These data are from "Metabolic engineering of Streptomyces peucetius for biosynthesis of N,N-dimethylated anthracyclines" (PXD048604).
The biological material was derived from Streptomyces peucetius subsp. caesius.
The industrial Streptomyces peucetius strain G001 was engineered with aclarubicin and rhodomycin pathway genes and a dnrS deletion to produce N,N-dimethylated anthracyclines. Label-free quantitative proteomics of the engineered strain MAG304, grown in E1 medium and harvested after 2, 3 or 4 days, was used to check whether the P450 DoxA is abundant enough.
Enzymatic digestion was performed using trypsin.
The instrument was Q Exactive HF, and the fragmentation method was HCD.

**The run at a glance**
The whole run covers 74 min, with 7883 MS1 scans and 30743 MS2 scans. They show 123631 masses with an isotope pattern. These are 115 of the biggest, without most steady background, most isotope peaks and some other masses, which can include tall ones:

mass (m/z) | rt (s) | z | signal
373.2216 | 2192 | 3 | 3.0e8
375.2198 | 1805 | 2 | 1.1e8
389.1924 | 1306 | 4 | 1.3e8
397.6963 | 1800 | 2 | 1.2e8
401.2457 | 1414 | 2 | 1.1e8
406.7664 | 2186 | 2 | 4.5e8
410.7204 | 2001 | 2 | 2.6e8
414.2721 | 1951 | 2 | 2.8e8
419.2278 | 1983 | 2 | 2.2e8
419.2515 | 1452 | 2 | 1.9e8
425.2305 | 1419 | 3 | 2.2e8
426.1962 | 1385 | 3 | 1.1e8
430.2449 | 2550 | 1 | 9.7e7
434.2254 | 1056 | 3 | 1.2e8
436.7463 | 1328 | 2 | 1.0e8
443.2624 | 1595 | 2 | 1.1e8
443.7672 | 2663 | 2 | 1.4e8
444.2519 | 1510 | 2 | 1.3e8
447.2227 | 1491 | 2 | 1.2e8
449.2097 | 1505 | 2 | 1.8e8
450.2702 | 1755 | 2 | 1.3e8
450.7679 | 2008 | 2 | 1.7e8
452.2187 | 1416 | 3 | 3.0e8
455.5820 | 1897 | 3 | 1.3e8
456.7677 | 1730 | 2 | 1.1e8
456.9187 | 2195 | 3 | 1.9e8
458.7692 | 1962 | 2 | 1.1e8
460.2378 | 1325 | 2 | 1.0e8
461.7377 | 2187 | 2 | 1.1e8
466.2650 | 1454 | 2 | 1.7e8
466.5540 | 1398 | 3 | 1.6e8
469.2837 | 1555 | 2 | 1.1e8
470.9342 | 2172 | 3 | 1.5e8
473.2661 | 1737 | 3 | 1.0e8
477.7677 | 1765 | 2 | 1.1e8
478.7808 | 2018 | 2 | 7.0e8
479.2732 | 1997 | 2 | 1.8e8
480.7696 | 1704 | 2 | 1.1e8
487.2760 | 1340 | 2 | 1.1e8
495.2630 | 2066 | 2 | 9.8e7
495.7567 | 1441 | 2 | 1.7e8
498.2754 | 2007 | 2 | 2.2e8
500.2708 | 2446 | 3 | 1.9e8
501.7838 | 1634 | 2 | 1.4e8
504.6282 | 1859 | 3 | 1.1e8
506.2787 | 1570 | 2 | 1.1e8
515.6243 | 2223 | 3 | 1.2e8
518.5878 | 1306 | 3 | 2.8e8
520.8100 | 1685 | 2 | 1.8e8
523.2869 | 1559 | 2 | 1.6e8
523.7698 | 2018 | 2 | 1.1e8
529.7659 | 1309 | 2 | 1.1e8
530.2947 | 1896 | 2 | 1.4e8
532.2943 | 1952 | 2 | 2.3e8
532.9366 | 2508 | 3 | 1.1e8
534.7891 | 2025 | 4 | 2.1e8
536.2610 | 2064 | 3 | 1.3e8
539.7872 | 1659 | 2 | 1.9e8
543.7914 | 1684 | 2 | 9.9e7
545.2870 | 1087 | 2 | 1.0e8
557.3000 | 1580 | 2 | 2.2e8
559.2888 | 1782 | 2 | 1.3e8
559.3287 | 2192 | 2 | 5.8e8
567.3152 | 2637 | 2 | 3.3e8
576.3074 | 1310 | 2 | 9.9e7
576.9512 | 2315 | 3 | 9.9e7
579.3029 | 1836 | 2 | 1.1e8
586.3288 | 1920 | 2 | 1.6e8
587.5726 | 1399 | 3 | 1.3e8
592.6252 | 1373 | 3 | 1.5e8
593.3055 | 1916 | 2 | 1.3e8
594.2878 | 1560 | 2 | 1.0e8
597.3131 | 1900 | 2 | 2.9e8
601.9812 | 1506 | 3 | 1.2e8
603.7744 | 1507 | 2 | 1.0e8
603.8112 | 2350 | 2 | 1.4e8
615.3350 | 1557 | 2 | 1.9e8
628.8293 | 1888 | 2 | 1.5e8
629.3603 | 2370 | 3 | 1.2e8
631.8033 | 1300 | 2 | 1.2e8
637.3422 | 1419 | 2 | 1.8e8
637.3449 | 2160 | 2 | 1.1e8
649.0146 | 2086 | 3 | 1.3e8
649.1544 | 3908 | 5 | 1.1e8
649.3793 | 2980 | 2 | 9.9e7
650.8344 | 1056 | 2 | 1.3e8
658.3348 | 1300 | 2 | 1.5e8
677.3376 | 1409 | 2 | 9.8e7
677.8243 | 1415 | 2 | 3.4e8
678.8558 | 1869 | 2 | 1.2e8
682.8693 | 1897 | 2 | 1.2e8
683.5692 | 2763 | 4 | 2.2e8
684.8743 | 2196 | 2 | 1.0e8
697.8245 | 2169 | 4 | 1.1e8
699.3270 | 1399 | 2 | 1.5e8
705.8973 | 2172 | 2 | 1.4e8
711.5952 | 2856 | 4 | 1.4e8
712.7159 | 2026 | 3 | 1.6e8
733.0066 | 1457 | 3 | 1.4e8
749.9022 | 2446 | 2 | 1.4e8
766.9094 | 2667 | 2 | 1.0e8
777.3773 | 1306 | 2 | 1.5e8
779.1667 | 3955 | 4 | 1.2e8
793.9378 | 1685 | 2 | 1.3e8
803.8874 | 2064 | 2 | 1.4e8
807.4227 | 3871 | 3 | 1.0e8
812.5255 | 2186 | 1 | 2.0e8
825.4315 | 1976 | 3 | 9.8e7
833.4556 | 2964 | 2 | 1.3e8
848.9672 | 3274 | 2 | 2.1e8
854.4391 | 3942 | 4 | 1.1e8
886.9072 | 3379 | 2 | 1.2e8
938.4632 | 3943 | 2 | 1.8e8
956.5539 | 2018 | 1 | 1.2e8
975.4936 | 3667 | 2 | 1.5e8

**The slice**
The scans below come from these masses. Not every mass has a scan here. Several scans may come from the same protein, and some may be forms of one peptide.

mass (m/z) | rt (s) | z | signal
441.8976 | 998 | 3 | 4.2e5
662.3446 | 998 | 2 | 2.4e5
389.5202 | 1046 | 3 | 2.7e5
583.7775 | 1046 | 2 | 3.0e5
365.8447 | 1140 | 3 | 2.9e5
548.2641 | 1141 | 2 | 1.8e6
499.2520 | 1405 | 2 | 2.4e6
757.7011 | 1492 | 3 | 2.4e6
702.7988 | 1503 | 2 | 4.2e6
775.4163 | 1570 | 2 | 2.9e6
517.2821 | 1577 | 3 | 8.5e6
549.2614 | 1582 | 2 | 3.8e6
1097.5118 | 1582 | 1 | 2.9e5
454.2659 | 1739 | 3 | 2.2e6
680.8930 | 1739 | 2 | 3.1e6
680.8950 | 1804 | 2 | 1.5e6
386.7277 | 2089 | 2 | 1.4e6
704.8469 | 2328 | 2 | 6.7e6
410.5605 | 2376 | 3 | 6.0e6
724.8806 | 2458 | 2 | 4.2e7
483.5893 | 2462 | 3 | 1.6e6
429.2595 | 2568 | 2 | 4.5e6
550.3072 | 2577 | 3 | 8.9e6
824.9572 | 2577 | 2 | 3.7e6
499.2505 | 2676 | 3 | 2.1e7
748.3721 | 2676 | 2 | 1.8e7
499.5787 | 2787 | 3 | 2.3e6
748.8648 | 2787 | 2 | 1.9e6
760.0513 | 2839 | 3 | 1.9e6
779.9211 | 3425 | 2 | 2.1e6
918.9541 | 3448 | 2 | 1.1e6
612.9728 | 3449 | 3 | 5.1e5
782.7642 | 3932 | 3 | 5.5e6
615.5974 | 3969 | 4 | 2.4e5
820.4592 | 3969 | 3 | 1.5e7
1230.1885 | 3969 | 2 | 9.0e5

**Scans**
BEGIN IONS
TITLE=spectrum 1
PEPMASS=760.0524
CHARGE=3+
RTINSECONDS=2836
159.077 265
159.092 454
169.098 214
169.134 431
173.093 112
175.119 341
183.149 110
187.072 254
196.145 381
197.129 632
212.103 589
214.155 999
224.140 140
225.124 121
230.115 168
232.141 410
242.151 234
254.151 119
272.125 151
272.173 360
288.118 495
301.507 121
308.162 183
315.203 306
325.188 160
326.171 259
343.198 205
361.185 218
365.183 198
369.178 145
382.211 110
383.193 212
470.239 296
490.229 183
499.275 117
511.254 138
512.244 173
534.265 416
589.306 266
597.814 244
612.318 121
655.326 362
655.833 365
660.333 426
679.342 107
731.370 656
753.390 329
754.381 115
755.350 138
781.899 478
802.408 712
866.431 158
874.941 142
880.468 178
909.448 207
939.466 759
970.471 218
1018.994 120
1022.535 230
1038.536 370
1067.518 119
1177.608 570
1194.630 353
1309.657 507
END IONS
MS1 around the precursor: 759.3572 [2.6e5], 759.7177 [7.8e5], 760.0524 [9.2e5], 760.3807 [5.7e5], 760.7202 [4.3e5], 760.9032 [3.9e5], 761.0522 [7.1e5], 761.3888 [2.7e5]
Top hit: QITGEWGPVN(deam)GVVHAAGIEEGR picked at isotope +1
P(correct): 90%
Competing matches: none in contention
Fragment matches: a2 at 214.155; y9 at 939.466; y8 at 802.408; y7 at 731.370; internal PV at 197.129; y12-NH3 at 1177.608; y13 at 1309.657; internal TGE at 288.118; y16 2+ at 781.899; imm. W at 159.092; internal PV-CO at 169.134; y6 at 660.333; y2 at 232.141; y10 at 1038.536; y13 2+ M+1 at 655.833; y13 2+ at 655.326; y12 at 1194.630; y1 at 175.119; y15 2+ at 753.390; a3 at 315.203; y9 2+ at 470.239; y12-NH3 2+ at 589.306; internal TG at 159.077; b3-NH3 at 326.171; internal GE at 187.072; y12 2+ at 597.814; b2 at 242.151; y3 at 361.185; b4-NH3 at 383.193; b3 at 343.198; y4 at 490.229; b3-H2O at 325.188; y17-NH3 2+ at 866.431; internal VN(deam)G at 272.125; internal GPVN(deam) at 369.178; y17 2+ at 874.941; b2-H2O at 224.140; b5-H2O at 511.254; b2-NH3 at 225.124; internal GPV at 254.151; b4-H2O at 382.211

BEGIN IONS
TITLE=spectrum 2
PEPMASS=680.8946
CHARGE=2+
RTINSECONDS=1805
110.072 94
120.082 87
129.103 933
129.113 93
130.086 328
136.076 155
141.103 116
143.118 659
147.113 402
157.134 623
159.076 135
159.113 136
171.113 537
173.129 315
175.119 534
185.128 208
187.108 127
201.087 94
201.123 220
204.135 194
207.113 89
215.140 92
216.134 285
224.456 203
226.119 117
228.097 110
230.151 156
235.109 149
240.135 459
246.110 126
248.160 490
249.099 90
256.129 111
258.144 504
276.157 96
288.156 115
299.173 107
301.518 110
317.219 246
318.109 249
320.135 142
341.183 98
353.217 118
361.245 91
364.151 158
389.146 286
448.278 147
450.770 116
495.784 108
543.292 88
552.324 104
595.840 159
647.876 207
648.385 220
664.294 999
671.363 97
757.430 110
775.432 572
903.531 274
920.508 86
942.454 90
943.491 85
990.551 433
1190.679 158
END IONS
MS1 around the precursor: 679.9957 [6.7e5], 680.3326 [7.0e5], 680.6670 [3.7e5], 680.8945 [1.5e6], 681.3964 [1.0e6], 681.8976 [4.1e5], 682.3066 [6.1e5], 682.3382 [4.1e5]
Top hit: AVSLSKGGNVSLTK
P(correct): 99%
Competing matches: none in contention
Protein: TerD family protein (OGH68_16525, A0ABY6IAE5)
Fragment matches: y1-H2O at 129.103; a2 at 143.118; y8 at 775.432; b2 at 171.113; b3 at 258.144; y2 at 248.160; b3-H2O at 240.135; y10 at 990.551; y1 at 147.113; y1-NH3 at 130.086; y9 at 903.531; y12 2+ at 595.840; y12 at 1190.679; a3 at 230.151; y4 at 448.278; b4-H2O at 353.217; internal SLS at 288.156; y8-H2O at 757.430; y10 2+ at 495.784; y11 2+ at 552.324; y3 at 361.245

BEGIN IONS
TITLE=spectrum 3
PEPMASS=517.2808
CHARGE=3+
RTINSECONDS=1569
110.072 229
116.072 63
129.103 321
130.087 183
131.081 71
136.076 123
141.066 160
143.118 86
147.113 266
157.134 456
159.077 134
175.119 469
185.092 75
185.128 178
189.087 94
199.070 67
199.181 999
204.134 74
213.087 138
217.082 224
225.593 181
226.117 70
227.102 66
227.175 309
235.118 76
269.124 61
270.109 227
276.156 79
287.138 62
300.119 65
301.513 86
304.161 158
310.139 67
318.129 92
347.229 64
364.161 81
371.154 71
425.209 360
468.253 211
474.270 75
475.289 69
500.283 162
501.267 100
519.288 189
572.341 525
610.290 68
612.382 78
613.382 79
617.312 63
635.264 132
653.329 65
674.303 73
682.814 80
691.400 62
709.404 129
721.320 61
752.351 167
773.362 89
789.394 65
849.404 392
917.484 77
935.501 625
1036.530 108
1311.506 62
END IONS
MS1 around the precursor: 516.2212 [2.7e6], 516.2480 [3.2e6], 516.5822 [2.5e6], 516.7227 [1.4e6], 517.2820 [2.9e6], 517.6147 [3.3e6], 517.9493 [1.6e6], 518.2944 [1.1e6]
Top hit: LLASETPEHPQTVK
P(correct): 99%
Competing matches: none in contention
Fragment matches: a2 at 199.181; y8 at 935.501; y5 at 572.341; y1-H2O at 129.103; b2 at 227.175; y1 at 147.113; imm. H at 110.072; y8 2+ at 468.253; y1-NH3 at 130.087; y6 at 709.404; internal SET at 318.129; internal PEH at 364.161; y8-H2O at 917.484; y4 at 475.289; internal SET-H2O at 300.119; y12-H2O 2+ at 653.329; y3 at 347.229

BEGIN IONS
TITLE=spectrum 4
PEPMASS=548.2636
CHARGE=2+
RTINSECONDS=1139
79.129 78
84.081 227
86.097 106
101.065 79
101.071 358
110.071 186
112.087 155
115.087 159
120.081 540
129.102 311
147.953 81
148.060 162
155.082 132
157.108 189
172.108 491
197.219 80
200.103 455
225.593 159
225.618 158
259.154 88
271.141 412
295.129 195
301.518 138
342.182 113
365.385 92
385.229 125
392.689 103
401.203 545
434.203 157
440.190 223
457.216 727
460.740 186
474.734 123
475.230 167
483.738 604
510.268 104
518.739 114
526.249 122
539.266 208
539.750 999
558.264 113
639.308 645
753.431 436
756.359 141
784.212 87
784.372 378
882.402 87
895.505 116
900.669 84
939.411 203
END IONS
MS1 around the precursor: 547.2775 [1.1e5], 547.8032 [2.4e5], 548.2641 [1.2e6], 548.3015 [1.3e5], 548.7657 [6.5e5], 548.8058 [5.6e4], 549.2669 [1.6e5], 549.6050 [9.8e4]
Top hit: RGAGDTSRFE
P(correct): 99%
Competing matches: none in contention
Fragment matches: precursor-NH3 2+ at 539.750; b5 at 457.216; y5 at 639.308; b8 2+ at 401.203; imm. F at 120.081; b8-NH3 at 784.372; b5-NH3 at 440.190; y9 at 939.411; y2 at 295.129; y1 at 148.060; y3-NH3 at 434.203; imm. R-NH3 at 112.087; b9 2+ at 474.734; b6 at 558.264; b8-NH3 2+ at 392.689; y8 at 882.402

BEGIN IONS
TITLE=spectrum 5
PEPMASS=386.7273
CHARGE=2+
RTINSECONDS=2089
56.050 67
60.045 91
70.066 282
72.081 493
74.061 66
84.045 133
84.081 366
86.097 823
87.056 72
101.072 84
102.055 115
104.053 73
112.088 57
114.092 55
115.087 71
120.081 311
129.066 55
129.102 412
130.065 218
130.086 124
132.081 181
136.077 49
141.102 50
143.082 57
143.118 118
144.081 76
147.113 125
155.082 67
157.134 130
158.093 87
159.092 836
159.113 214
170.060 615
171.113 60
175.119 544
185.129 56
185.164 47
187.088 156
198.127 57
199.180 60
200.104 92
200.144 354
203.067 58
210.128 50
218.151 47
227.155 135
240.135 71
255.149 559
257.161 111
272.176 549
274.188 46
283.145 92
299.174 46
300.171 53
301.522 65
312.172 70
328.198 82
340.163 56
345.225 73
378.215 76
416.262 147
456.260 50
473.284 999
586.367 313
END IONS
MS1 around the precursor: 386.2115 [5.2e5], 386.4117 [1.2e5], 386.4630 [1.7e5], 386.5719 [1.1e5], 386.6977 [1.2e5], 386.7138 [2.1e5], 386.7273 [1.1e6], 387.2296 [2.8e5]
Top hit: WLGAAVR
P(correct): 99%
Competing matches: none in contention
Fragment matches: y5 at 473.284; imm. W at 159.092; imm. L/I at 86.097; a2 at 272.176; y1 at 175.119; imm. V at 72.081; y6 at 586.367; y4 at 416.262; internal LG-CO at 143.118; y2-NH3 at 257.161; internal GAA at 200.104; y1-NH3 at 158.093; internal GA-CO at 101.072; y3-NH3 at 328.198; precursor-NH3 2+ at 378.215; y3 at 345.225; internal AA-CO at 115.087; internal LG at 171.113; internal AA at 143.082; imm. R-NH3 at 112.088; internal GA at 129.066; b2 at 300.171; y5-NH3 at 456.260; y2 at 274.188; internal GAAV at 299.174

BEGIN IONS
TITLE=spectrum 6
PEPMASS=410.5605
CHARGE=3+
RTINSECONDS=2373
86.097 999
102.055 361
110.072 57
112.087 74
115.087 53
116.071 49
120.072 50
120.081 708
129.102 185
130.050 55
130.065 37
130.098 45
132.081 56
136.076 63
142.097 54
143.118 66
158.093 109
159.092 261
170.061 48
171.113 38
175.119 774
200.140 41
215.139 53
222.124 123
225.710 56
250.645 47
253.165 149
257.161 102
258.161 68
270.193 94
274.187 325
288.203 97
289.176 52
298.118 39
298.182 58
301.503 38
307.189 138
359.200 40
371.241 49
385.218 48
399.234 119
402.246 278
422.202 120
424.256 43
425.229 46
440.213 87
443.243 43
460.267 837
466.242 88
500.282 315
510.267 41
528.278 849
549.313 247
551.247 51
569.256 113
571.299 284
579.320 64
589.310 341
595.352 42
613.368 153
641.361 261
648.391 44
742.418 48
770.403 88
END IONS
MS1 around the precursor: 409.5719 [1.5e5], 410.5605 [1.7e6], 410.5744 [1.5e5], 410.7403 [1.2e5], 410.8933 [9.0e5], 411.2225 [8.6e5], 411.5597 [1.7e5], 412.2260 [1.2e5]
Top hit: LREELEWVR
P(correct): 99%
Competing matches: none in contention
Fragment matches: imm. L/I at 86.097; b4 at 528.278; y3 at 460.267; y1 at 175.119; imm. E at 102.055; y4 at 589.310; y2 at 274.187; a4 at 500.282; y4-H2O at 571.299; b5 at 641.361; imm. W at 159.092; a5 at 613.368; b2-NH3 at 253.165; y3-NH3 2+ at 222.124; b3 at 399.234; y1-NH3 at 158.093; y2-NH3 at 257.161; b2 at 270.193; b6 at 770.403; imm. R-NH3 at 112.087; a3 at 371.241; y3-NH3 at 443.243; b4-H2O at 510.267

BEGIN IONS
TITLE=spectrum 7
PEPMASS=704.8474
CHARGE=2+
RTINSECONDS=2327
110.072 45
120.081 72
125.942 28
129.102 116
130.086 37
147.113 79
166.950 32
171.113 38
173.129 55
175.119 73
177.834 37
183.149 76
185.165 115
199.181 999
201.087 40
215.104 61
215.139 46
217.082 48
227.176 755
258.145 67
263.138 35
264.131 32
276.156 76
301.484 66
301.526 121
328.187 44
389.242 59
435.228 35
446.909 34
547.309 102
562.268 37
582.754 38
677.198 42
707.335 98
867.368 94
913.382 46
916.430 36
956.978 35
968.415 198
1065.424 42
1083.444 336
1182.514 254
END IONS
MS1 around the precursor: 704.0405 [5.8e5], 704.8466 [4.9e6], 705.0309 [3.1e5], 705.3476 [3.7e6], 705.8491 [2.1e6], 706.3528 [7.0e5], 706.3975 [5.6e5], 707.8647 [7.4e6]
Top hit: LLVDTC(cam)C(cam)SALEK
P(correct): 99%
Competing matches: none in contention
Protein: Glutamine synthetase (OGH68_09730, A0ABY6I683)
Fragment matches: a2 at 199.181; b2 at 227.176; y9 at 1083.444; y10 at 1182.514; y8 at 968.415; y1-H2O at 129.102; y5 at 547.309; y6 at 707.335; y7 at 867.368; y1 at 147.113; y2 at 276.156; y2-H2O at 258.145; internal VD at 215.104; y3 at 389.242; internal DT at 217.082; internal LVD at 328.187; y9-H2O at 1065.424; y10-H2O 2+ at 582.754; y1-NH3 at 130.086

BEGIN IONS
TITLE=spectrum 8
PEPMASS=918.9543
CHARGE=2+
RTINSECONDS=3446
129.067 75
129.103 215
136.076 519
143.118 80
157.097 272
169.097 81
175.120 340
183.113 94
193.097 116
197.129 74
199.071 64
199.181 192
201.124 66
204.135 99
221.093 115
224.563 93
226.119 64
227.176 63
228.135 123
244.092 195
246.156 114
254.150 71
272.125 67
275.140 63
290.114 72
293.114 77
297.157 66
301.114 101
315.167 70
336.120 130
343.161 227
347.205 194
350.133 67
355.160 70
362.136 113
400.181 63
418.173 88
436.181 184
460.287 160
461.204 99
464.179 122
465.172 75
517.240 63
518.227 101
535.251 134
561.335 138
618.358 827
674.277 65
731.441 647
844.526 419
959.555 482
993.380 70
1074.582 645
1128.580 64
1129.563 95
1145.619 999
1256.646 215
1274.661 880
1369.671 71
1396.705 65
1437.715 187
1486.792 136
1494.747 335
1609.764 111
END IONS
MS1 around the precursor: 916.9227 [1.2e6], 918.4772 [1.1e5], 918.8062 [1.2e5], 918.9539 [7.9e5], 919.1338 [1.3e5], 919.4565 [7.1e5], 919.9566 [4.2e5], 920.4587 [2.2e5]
Top hit: VGADGYEADDIIGTLTAR
P(correct): 99%
Competing matches: none in contention
Fragment matches: y11 at 1145.619; y12 at 1274.661; y6 at 618.358; y7 at 731.441; y10 at 1074.582; imm. Y at 136.076; y9 at 959.555; y8 at 844.526; y1 at 175.120; y14 at 1494.747; b2 at 157.097; b4 at 343.161; a2 at 129.103; y12-H2O at 1256.646; internal GAD at 244.092; y3 at 347.205; internal II-CO at 199.181; y13 at 1437.715; y4 at 460.287; y5 at 561.335; internal DGY at 336.120; b3 at 228.135; internal GY-CO at 193.097; internal GY at 221.093; y2 at 246.156; y15 at 1609.764; internal GADG at 301.114; internal YE at 293.114; internal GA at 129.067; b10 at 993.380; a4 at 315.167; internal GYE at 350.133; b7-H2O at 674.277; y11-NH3 at 1128.580; internal II at 227.176; b5 at 400.181

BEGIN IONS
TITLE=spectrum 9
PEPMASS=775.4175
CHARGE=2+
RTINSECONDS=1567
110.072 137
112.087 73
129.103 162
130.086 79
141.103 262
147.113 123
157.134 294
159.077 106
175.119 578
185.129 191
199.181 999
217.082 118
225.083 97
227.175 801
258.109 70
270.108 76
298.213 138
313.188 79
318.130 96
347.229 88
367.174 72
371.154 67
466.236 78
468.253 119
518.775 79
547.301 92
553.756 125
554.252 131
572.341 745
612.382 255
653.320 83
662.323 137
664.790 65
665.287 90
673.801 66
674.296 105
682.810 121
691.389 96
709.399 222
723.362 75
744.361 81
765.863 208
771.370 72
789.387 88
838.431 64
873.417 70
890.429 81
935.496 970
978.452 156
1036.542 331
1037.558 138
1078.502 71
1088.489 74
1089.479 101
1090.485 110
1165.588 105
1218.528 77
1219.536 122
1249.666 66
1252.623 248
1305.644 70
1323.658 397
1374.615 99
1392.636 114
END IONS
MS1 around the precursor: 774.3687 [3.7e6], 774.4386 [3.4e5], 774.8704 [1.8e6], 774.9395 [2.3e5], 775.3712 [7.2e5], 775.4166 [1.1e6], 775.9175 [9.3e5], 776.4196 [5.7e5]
Same neutral mass as scan 3, at another charge and at about the same time. Recurring here: that scan's b2, y1, y3, y5, y6, y8 and y8 2+.
Top hit: LLASETPEHPQTVK
P(correct): 99%
Competing matches: none in contention
Fragment matches: a2 at 199.181; y8 at 935.496; b2 at 227.175; y5 at 572.341; y12 at 1323.658; y9 at 1036.542; internal LA-CO at 157.134; y11 at 1252.623; y6 at 709.399; internal LA at 185.129; y1-H2O at 129.103; b3 at 298.213; imm. H at 110.072; y1 at 147.113; y8 2+ at 468.253; internal SE at 217.082; internal AS at 159.077; y10 at 1165.588; internal SET at 318.130; y6-H2O at 691.389; y3 at 347.229; y12-H2O 2+ at 653.320; y1-NH3 at 130.086; y9 2+ at 518.775; y12-H2O at 1305.644

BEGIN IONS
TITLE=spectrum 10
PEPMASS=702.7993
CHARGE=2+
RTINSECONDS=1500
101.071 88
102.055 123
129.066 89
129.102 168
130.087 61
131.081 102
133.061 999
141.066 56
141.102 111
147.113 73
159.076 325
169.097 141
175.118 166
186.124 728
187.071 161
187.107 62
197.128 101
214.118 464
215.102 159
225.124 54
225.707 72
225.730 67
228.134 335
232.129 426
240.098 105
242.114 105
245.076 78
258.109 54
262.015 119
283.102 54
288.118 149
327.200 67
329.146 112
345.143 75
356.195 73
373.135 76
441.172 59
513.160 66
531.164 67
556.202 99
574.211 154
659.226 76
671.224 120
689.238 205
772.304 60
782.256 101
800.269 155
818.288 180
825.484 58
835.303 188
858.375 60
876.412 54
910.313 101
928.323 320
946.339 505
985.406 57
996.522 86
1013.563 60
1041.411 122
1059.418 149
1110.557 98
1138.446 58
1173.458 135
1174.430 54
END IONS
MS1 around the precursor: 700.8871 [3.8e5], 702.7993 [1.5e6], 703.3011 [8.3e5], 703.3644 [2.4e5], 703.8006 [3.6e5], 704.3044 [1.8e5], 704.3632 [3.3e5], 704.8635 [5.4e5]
Top hit: TGEGGGDDEQINVN
P(correct): 99%
Competing matches: none in contention
Protein: TerD family protein (OGH68_16525, A0ABY6IAE5)
Fragment matches: y1 at 133.061; b10 at 946.339; y2-H2O at 214.118; y2 at 232.129; internal IN at 228.134; b2 at 159.076; b10-H2O at 928.323; b8 at 689.238; b9 at 818.288; internal GE at 187.071; y2-NH3 at 215.102; b9-H2O at 800.269; b7 at 574.211; b3 at 288.118; b11 at 1059.418; b12 at 1173.458; imm. E at 102.055; b11-H2O at 1041.411; b8-H2O at 671.224; y3-NH3 at 329.146; internal EQ-H2O at 240.098; a2 at 131.081; b7-H2O at 556.202; imm. Q at 101.071; internal DE at 245.076; internal DEQ at 373.135; b4 at 345.143; internal QIN at 356.195; internal INV at 327.200; b6-H2O at 441.172; b2-H2O at 141.066; internal EQ at 258.109

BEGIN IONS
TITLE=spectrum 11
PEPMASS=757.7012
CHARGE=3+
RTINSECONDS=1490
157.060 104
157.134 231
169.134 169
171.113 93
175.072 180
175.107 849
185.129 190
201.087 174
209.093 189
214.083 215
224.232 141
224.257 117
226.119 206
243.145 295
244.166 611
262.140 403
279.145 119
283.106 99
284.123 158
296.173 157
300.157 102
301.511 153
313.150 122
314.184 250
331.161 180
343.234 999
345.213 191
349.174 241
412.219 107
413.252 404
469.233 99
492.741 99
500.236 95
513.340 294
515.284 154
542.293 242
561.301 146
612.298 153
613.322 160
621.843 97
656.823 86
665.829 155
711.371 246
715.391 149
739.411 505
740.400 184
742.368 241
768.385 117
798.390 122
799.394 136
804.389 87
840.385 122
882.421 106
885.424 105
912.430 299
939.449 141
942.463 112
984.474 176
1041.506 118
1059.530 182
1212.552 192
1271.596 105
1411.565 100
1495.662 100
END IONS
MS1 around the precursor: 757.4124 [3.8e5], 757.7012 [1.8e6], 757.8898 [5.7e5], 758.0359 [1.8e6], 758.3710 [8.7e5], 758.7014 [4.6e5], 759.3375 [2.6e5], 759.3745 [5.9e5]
Top hit: none found

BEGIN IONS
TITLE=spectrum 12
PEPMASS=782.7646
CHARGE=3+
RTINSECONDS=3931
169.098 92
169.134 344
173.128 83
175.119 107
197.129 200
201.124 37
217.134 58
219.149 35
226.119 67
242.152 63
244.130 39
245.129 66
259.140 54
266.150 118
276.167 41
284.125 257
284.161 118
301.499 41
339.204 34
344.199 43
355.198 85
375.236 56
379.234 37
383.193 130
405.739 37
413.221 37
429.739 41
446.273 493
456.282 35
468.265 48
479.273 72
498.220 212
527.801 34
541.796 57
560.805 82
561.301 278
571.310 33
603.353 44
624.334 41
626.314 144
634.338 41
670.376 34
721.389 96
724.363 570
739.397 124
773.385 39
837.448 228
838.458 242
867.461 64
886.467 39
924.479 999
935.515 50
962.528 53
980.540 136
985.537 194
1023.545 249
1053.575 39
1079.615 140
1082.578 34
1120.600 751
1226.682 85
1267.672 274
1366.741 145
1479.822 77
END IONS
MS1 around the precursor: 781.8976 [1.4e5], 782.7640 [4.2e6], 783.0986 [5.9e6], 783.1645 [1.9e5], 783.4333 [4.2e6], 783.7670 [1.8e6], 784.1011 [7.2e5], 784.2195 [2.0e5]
Top hit: AGLPADVDKIVFPVSIYDAVTR
P(correct): 99%
Competing matches: none in contention
Protein: TerD family protein (OGH68_16525, A0ABY6IAE5)
Fragment matches: y8 at 924.479; y10 at 1120.600; y6 at 724.363; y4 at 446.273; internal PV-CO at 169.134; y5 at 561.301; y11 at 1267.672; internal PAD at 284.125; y9 at 1023.545; y7 M+1 at 838.458; y7 at 837.448; internal PADVD at 498.220; internal PV at 197.129; y12 at 1366.741; internal PADVDK at 626.314; b11 at 1079.615; b10 at 980.540; internal PADV at 383.193; internal PVS-H2O at 266.150; internal PVS at 284.161; y1 at 175.119; internal PA at 169.098; b12 at 1226.682; internal SI-CO at 173.128; y10 2+ at 560.805; y13 at 1479.822; internal FP at 245.129; b9 at 867.461; b3 at 242.152; internal FP-CO at 217.134; y3 at 375.236; y2-NH3 at 259.140; b10-H2O at 962.528; internal VFP at 344.199; y2 at 276.167; b7 at 624.334; y11 2+ at 634.338; internal DK at 244.130; internal SI at 201.124; internal VDKI at 456.282; b4 at 339.204

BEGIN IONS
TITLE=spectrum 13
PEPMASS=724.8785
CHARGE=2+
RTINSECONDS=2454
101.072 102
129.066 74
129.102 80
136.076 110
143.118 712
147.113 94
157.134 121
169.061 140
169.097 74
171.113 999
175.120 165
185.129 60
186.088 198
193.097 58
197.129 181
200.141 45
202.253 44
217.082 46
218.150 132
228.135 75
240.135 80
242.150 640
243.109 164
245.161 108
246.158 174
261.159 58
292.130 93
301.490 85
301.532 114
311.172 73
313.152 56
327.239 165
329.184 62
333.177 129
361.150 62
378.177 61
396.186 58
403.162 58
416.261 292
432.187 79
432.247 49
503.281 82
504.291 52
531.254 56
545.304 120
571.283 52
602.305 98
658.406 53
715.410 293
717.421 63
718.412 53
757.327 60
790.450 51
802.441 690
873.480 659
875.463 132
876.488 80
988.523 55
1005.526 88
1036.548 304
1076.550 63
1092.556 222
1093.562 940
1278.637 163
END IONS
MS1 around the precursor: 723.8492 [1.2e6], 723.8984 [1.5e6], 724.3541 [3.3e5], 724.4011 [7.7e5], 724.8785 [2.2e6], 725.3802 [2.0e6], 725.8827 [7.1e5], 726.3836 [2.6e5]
Top hit: AVGQGYASGLEGIAR
P(correct): 99%
Competing matches: none in contention
Protein: TerD family protein (OGH68_16525, A0ABY6IAE5)
Fragment matches: b2 at 171.113; y11 at 1093.562; a2 at 143.118; y8 at 802.441; y9 at 873.480; y10 at 1036.548; y7 at 715.410; y4 at 416.261; internal GQ at 186.088; y2 at 246.158; y1 at 175.120; internal GQG at 243.109; y13 at 1278.637; internal IA-CO at 157.134; y5 at 545.304; imm. Y at 136.076; imm. Q at 101.072; y12-H2O 2+ at 602.305; internal GYA at 292.130; b3 at 228.135; internal ASGL at 329.184; internal IA at 185.129; b5-NH3 at 396.186; a3 at 200.141
Probably mixed in: IGAISESATLAVDAK, charge 2, m/z 723.40; its peaks: y1 at 147.113; y2 at 218.150; b3 at 242.150; y3 at 333.177; y4 at 432.247; y5 at 503.281

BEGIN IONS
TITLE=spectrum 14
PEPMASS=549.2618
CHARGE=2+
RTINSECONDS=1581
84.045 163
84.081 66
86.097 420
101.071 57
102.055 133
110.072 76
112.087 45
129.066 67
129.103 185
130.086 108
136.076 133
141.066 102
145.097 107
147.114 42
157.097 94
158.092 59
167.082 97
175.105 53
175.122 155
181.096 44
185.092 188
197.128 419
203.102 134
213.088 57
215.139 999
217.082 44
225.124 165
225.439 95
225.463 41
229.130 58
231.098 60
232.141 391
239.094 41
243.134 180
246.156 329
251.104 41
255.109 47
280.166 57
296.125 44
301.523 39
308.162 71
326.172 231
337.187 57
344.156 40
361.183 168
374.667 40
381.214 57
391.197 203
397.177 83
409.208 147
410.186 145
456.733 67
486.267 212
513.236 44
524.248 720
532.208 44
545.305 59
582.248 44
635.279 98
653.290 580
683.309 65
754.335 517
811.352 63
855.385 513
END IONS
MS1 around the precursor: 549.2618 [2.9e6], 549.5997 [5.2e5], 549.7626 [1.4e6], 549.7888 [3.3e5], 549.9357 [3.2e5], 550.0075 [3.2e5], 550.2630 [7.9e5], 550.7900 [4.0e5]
Top hit: ELTTEYDRA
P(correct): 99%
Competing matches: none in contention
Fragment matches: a2 at 215.139; y4 at 524.248; y5 at 653.290; y6 at 754.335; y7 at 855.385; imm. L/I at 86.097; y2 at 246.156; b3-H2O at 326.172; internal TT-H2O at 185.092; b2 at 243.134; y3 at 361.183; b2-H2O at 225.124; imm. E-H2O at 84.045; internal TT at 203.102; a1 at 102.055; imm. Y at 136.076; y5-H2O at 635.279; internal TE at 231.098; y2-NH3 at 229.130; internal TE-H2O at 213.088; imm. R-NH3 at 112.087; y3-NH3 at 344.156

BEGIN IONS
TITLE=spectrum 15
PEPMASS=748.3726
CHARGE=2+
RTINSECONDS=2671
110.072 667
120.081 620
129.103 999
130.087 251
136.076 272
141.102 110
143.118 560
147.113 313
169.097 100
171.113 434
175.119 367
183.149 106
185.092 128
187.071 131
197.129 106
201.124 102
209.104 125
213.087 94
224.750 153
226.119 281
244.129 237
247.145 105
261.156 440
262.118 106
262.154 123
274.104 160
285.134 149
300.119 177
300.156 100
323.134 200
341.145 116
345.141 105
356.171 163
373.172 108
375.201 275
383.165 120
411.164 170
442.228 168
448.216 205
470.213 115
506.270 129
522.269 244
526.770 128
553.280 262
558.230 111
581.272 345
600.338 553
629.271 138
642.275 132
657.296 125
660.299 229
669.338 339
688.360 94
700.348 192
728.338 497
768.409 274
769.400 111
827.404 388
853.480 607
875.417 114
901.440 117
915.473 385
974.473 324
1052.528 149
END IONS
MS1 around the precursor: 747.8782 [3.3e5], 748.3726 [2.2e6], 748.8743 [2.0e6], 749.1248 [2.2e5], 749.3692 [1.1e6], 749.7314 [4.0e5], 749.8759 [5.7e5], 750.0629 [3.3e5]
Top hit: VASDAHFVFFNNK
P(correct): 99%
Competing matches: none in contention
Protein: TerD family protein (OGH68_16525, A0ABY6IAE5)
Fragment matches: y1-H2O at 129.103; imm. H at 110.072; imm. F at 120.081; a2 at 143.118; b7 at 728.338; y2 at 261.156; b2 at 171.113; b8 at 827.404; y7 at 915.473; b6 at 581.272; y5 at 669.338; b9 at 974.473; y1 at 147.113; y3 at 375.201; y6 at 768.409; y1-NH3 at 130.087; y4 at 522.269; y2-NH3 at 244.129; internal SDAH at 411.164; internal AHF at 356.171; internal ASD at 274.104; internal HF at 285.134; y8 at 1052.528; internal DA at 187.071; y8 2+ at 526.770; internal AH at 209.104; b4 at 373.172; internal FN at 262.118; internal ASDA at 345.141; internal FV at 247.145

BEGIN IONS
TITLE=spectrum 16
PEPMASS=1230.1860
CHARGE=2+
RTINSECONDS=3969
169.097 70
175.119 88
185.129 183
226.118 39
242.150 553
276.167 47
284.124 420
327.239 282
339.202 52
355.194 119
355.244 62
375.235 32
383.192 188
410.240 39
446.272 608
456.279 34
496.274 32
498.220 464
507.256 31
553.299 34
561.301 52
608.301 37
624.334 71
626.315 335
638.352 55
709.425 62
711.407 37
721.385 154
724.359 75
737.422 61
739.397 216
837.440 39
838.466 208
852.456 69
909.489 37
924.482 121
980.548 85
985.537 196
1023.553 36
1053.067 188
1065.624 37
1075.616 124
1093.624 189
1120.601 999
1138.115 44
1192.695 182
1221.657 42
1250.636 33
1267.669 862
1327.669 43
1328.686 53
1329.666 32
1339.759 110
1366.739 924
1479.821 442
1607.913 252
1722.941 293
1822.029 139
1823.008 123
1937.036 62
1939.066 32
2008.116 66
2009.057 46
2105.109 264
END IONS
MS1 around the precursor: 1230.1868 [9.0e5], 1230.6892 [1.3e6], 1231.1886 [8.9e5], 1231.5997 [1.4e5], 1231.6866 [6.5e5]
Compared with scan 12, this peptide measures about 113.09 Da heavier. Shared peaks include scan 12's y6, y7, y8, y9, y10, y11, y12 and y13. Shifted by that mass: scan 12's b7 to 737.422 (b8 here), b9 to 980.548 (b10 here), b10 to 1093.624 (b11 here), b11 to 1192.695 (b12 here), b12 to 1339.759 (b13 here).
Top hit: LAGLPADVDKIVFPVSIYDAVTR
P(correct): 99%
Competing matches: none in contention
Protein: TerD family protein (OGH68_16525, A0ABY6IAE5)
Fragment matches: y10 at 1120.601; y12 at 1366.739; y11 at 1267.669; y4 at 446.272; b3 at 242.150; internal PADVD at 498.220; y13 at 1479.821; internal PAD at 284.124; internal PADVDK at 626.315; y15 at 1722.941; y19 at 2105.109; y14 at 1607.913; b11 at 1093.624; internal PADV at 383.192; y19 2+ at 1053.067; b2 at 185.129; b12 at 1192.695; y16 at 1822.029; b11-H2O at 1075.616; y8 at 924.482; b13 at 1339.759; y1 at 175.119; b10 at 980.548; y6 at 724.359; internal PA at 169.097; b9 at 852.456; y17 at 1937.036; a8 at 709.425; b8 at 737.422; b7 at 638.352; internal AGLP at 339.202; y5 at 561.301; y2 at 276.167; y21 2+ at 1138.115; precursor-NH3 2+ at 1221.657; y7 at 837.440; a11 at 1065.624; y9 at 1023.553; internal VDKI at 456.279; y11-NH3 at 1250.636; y3 at 375.235

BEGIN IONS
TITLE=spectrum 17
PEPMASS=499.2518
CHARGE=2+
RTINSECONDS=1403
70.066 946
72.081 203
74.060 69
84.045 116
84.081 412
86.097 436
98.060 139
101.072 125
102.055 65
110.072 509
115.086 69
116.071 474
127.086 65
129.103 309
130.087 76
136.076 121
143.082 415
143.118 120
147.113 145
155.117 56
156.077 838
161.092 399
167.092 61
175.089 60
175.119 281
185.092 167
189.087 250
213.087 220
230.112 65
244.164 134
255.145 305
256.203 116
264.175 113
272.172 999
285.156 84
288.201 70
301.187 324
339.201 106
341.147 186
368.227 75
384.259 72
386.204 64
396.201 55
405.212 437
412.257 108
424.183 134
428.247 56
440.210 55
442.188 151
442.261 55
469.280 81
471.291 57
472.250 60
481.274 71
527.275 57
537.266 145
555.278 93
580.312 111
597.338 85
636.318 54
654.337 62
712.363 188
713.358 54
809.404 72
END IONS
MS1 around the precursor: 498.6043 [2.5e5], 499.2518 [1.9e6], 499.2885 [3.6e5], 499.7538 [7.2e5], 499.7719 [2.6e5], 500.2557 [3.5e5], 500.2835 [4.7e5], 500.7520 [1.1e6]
Top hit: STPDQTIVH
P(correct): 99%
Competing matches: none in contention
Protein: TerD family protein (OGH68_16525, A0ABY6IAE5)
Fragment matches: imm. P at 70.066; y1 at 156.077; imm. H at 110.072; y7 2+ at 405.212; imm. L/I at 86.097; a2 at 161.092; y2 at 255.145; b2 at 189.087; internal PD at 213.087; imm. V at 72.081; y6 at 712.363; internal PDQ at 341.147; internal PD-CO at 185.092; imm. Q at 101.072; imm. Q-NH3 at 84.045; y5-NH3 at 580.312; internal PDQTI at 555.278; y5 at 597.338; y4 at 469.280; y3 at 368.227; imm. T at 74.060; internal QT at 230.112

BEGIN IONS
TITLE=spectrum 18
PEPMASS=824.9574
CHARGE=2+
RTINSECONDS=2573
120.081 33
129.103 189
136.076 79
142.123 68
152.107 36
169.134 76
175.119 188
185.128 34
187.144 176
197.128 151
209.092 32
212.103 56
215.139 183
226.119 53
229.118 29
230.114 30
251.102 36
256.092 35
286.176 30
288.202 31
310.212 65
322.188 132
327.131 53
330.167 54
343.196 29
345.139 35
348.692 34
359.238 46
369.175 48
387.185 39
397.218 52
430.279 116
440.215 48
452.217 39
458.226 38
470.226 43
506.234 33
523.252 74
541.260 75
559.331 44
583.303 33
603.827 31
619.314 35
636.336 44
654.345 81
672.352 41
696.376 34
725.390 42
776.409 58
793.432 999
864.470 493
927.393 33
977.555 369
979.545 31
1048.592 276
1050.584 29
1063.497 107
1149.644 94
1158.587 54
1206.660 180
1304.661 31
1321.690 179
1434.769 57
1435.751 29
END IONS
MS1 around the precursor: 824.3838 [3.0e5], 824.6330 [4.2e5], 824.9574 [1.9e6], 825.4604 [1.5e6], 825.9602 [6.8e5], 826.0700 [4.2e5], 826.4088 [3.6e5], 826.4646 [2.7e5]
Top hit: LTLDGTALAPHEAAIR
P(correct): 99%
Competing matches: none in contention
Fragment matches: y7 at 793.432; y8 at 864.470; y9 at 977.555; y10 at 1048.592; y1 at 175.119; b2 at 215.139; y12 at 1206.660; y13 at 1321.690; a2 at 187.144; b2-H2O at 197.128; y4 at 430.279; y11 at 1149.644; b7-H2O at 654.345; b3-H2O at 310.212; y7-NH3 at 776.409; y14 at 1434.769; internal GTA-H2O at 212.103; internal TLD at 330.167; y3 at 359.238; b7 at 672.352; internal TLDG at 387.185; internal DGTA at 345.139; internal AL at 185.128; y6 at 696.376; b6-H2O at 583.303; internal PHEAA at 506.234; y12 2+ at 603.827; y13-NH3 at 1304.661; y2 at 288.202; internal GTA at 230.114; internal TAL at 286.176; internal LD at 229.118; internal GTAL at 343.196

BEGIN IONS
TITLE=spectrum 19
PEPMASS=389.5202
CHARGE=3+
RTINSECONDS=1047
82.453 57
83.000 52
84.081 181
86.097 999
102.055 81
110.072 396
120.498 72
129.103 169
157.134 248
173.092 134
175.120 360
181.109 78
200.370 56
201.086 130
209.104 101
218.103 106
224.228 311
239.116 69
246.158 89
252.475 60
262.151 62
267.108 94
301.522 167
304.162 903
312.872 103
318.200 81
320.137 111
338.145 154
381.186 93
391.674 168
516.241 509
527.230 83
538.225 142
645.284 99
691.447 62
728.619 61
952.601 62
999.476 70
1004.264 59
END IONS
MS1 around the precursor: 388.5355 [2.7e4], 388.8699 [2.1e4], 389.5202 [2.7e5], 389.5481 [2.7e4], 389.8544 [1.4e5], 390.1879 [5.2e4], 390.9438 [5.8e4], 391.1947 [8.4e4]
Top hit: LAEAHEPDER
P(correct): 99%
Competing matches: none in contention
Fragment matches: imm. L/I at 86.097; y2 at 304.162; y4 at 516.241; imm. H at 110.072; y1 at 175.120; a2 at 157.134; y6 2+ at 391.674; internal EAH at 338.145; internal AE-CO at 173.092; internal AE at 201.086; internal EAH-H2O at 320.137; internal AH at 209.104; y5 at 645.284; internal HE at 267.108; y9 2+ at 527.230; imm. E at 102.055; internal AH-CO at 181.109; internal HE-CO at 239.116

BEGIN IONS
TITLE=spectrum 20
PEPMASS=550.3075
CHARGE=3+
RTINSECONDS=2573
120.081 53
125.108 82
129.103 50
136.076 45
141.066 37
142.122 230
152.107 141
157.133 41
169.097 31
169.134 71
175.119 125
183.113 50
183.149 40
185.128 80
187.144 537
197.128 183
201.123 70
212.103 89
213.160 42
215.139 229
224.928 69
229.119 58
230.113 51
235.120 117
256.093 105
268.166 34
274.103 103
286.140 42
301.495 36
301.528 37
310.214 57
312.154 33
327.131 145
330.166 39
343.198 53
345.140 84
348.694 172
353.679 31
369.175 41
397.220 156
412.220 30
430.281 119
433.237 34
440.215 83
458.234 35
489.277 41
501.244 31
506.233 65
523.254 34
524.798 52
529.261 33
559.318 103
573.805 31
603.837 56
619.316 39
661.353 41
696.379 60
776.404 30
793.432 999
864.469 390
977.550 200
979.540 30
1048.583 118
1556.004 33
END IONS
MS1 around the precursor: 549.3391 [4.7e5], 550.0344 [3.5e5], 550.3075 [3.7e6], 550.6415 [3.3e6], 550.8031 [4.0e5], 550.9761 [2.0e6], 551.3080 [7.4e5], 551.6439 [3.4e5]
The same neutral mass as scan 18, in a different charge state and at about the same time. Shared peaks include that scan's y1, y4, y6, y7, y8, y9, y10 and y12 2+.
Top hit: LTLDGTALAPHEAAIR
P(correct): 99%
Competing matches: none in contention
Fragment matches: y7 at 793.432; a2 at 187.144; y8 at 864.469; b2 at 215.139; y9 at 977.550; b2-H2O at 197.128; y6 2+ at 348.694; y7 2+ at 397.220; y1 at 175.119; y4 at 430.281; y10 at 1048.583; internal PH at 235.120; internal DGT-H2O at 256.093; internal DGT at 274.103; y5 at 559.318; internal GTA-H2O at 212.103; internal DGTA at 345.140; internal AL at 185.128; internal LD-CO at 201.123; internal PHEAA at 506.233; y6 at 696.379; internal LD at 229.119; b3-H2O at 310.214; y12 2+ at 603.837; internal GTAL at 343.198; y10 2+ at 524.798; internal GTA at 230.113; internal LDG at 286.140; y9 2+ at 489.277; internal AL-CO at 157.133; y13 2+ at 661.353; internal TLD at 330.166; internal PHEAAI at 619.316; internal TLD-H2O at 312.154; internal AP at 169.097; y7-NH3 at 776.404

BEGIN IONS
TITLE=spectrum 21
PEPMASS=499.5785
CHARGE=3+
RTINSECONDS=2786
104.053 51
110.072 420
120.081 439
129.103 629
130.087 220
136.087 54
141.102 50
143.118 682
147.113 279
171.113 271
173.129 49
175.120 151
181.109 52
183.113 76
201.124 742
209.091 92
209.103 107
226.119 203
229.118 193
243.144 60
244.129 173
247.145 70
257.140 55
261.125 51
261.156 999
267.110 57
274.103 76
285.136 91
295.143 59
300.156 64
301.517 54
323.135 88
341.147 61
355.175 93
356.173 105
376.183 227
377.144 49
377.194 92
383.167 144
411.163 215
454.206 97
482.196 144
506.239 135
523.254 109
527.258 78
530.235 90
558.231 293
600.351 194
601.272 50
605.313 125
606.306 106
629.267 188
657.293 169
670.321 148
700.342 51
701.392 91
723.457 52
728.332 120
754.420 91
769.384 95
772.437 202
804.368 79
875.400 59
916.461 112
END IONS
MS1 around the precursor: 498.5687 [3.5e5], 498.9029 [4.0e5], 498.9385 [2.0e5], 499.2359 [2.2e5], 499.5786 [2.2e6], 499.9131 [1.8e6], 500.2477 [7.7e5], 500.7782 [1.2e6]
Compared with scan 15, the neutral mass is about 0.98 Da heavier. The peaks in common include scan 15's b2, b7, y1 and y2. Moved by the same mass: scan 15's y3 to 376.183, y4 to 523.254, y5 to 670.321, y6 to 769.384, y7 to 916.461.
Top hit: VASDAHFVFFN(deam)NK
P(correct): 99%
Competing matches: none in contention
Protein: TerD family protein (OGH68_16525, A0ABY6IAE5)
Fragment matches: y2 at 261.156; a2 at 143.118; y1-H2O at 129.103; imm. F at 120.081; imm. H at 110.072; y1 at 147.113; b2 at 171.113; y3 at 376.183; y1-NH3 at 130.087; internal SDAH at 411.163; y2-NH3 at 244.129; y5 at 670.321; b7 at 728.332; y7 at 916.461; y4 at 523.254; internal AH at 209.103; internal AHF at 356.173; y6 at 769.384; internal HF at 285.136; y8 2+ at 527.258; internal ASD at 274.103; internal FV at 247.145; y2-H2O at 243.144; internal FF at 295.143; internal HF-CO at 257.140; internal AH-CO at 181.109; a7 at 700.342; internal FN(deam)N at 377.144

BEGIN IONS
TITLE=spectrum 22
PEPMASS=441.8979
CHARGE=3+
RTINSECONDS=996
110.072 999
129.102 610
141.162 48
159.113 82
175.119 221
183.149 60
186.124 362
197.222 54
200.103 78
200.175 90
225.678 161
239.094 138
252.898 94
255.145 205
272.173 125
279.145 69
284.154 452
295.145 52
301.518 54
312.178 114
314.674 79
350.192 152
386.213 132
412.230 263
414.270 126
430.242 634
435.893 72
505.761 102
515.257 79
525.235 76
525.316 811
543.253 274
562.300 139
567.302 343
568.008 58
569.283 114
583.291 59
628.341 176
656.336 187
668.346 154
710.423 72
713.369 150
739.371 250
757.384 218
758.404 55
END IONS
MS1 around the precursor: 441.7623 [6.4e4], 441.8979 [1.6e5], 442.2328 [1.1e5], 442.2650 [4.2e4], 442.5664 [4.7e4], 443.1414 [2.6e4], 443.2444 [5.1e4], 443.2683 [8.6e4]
Top hit: EGREAITHGTPR
P(correct): 99%
Competing matches: none in contention
Fragment matches: imm. H at 110.072; y4 at 430.242; y5 2+ at 284.154; y5 at 567.302; b5 at 543.253; y4-H2O at 412.230; b7-H2O at 739.371; y1 at 175.119; b7 at 757.384; y2-NH3 at 255.145; b6 at 656.336; a6 at 628.341; y6 at 668.346; y2 at 272.173; a5 at 515.257; precursor-H2O 3+ at 435.893

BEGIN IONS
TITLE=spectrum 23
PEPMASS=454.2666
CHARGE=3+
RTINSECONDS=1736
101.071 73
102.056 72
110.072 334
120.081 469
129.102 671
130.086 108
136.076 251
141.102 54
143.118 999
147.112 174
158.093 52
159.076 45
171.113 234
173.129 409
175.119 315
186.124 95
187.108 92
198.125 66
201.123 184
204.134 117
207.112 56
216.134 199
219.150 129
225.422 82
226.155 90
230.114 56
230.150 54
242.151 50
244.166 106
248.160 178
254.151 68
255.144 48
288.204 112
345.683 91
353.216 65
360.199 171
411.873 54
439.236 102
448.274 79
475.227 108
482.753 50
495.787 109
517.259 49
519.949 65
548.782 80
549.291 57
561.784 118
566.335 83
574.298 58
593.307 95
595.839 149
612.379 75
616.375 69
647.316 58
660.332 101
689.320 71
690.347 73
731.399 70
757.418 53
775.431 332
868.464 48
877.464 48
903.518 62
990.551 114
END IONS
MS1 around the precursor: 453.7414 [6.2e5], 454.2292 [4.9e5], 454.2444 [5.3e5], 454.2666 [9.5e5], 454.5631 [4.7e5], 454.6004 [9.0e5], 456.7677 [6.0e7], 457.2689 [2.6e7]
The same neutral mass as scan 2, at another charge. The peaks in common include scan 2's y1, y2, y4, y8, y9, y10, y10 2+ and y12 2+.
Top hit: AVSLSKGGNVSLTK
P(correct): 99%
Competing matches: none in contention
Protein: TerD family protein (OGH68_16525, A0ABY6IAE5)
Fragment matches: a2 at 143.118; y1-H2O at 129.102; y8 at 775.431; b2 at 171.113; y2 at 248.160; y1 at 147.112; y12 2+ at 595.839; y10 at 990.551; y10 2+ at 495.787; y1-NH3 at 130.086; y4 at 448.274; b4-H2O at 353.216; y9 at 903.518; a3 at 230.150; y8-H2O at 757.418

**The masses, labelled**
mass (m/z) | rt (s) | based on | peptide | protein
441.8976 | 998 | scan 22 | EGREAITHGTPR | -
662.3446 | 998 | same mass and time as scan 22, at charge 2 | EGREAITHGTPR | -
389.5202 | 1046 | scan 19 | LAEAHEPDER | -
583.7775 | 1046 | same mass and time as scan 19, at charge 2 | LAEAHEPDER | -
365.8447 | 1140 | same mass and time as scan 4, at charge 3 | RGAGDTSRFE | -
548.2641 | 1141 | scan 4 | RGAGDTSRFE | -
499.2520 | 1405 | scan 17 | STPDQTIVH | TerD family protein (A0ABY6IAE5)
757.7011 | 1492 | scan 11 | unassigned | -
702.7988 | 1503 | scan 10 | TGEGGGDDEQINVN | TerD family protein (A0ABY6IAE5)
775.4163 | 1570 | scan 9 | LLASETPEHPQTVK | -
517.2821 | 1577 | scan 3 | LLASETPEHPQTVK | -
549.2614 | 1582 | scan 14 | ELTTEYDRA | -
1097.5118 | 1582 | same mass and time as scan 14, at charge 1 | ELTTEYDRA | -
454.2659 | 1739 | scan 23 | AVSLSKGGNVSLTK | TerD family protein (A0ABY6IAE5)
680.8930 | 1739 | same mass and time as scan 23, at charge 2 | AVSLSKGGNVSLTK | TerD family protein (A0ABY6IAE5)
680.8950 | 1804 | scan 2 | AVSLSKGGNVSLTK | TerD family protein (A0ABY6IAE5)
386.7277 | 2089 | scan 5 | WLGAAVR | -
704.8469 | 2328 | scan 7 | LLVDTC(cam)C(cam)SALEK | Glutamine synthetase (A0ABY6I683)
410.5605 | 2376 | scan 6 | LREELEWVR | -
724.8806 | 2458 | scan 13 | AVGQGYASGLEGIAR | TerD family protein (A0ABY6IAE5)
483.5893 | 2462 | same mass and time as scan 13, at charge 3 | AVGQGYASGLEGIAR | TerD family protein (A0ABY6IAE5)
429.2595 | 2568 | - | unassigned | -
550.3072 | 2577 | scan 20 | LTLDGTALAPHEAAIR | -
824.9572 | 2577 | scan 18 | LTLDGTALAPHEAAIR | -
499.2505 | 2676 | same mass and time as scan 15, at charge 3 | VASDAHFVFFNNK | TerD family protein (A0ABY6IAE5)
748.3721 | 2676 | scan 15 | VASDAHFVFFNNK | TerD family protein (A0ABY6IAE5)
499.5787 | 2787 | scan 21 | VASDAHFVFFN(deam)NK | TerD family protein (A0ABY6IAE5)
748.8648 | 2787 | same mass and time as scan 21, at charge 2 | VASDAHFVFFN(deam)NK | TerD family protein (A0ABY6IAE5)
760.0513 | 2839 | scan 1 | QITGEWGPVN(deam)GVVHAAGIEEGR picked at isotope +1 | -
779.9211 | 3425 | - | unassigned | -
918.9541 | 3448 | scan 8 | VGADGYEADDIIGTLTAR | -
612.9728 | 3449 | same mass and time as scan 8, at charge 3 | VGADGYEADDIIGTLTAR | -
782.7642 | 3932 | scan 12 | AGLPADVDKIVFPVSIYDAVTR | TerD family protein (A0ABY6IAE5)
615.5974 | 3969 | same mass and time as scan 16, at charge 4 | LAGLPADVDKIVFPVSIYDAVTR | TerD family protein (A0ABY6IAE5)
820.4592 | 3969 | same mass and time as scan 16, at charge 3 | LAGLPADVDKIVFPVSIYDAVTR | TerD family protein (A0ABY6IAE5)
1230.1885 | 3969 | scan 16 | LAGLPADVDKIVFPVSIYDAVTR | TerD family protein (A0ABY6IAE5)

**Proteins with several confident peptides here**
- Scans 2, 10, 12, 13, 15, 16, 17, 21 and 23: 7 peptides of TerD family protein (OGH68_16525, A0ABY6IAE5). These scans cover residues 2-15, 54-75, 81-117 and 171-185 of its 191 residues.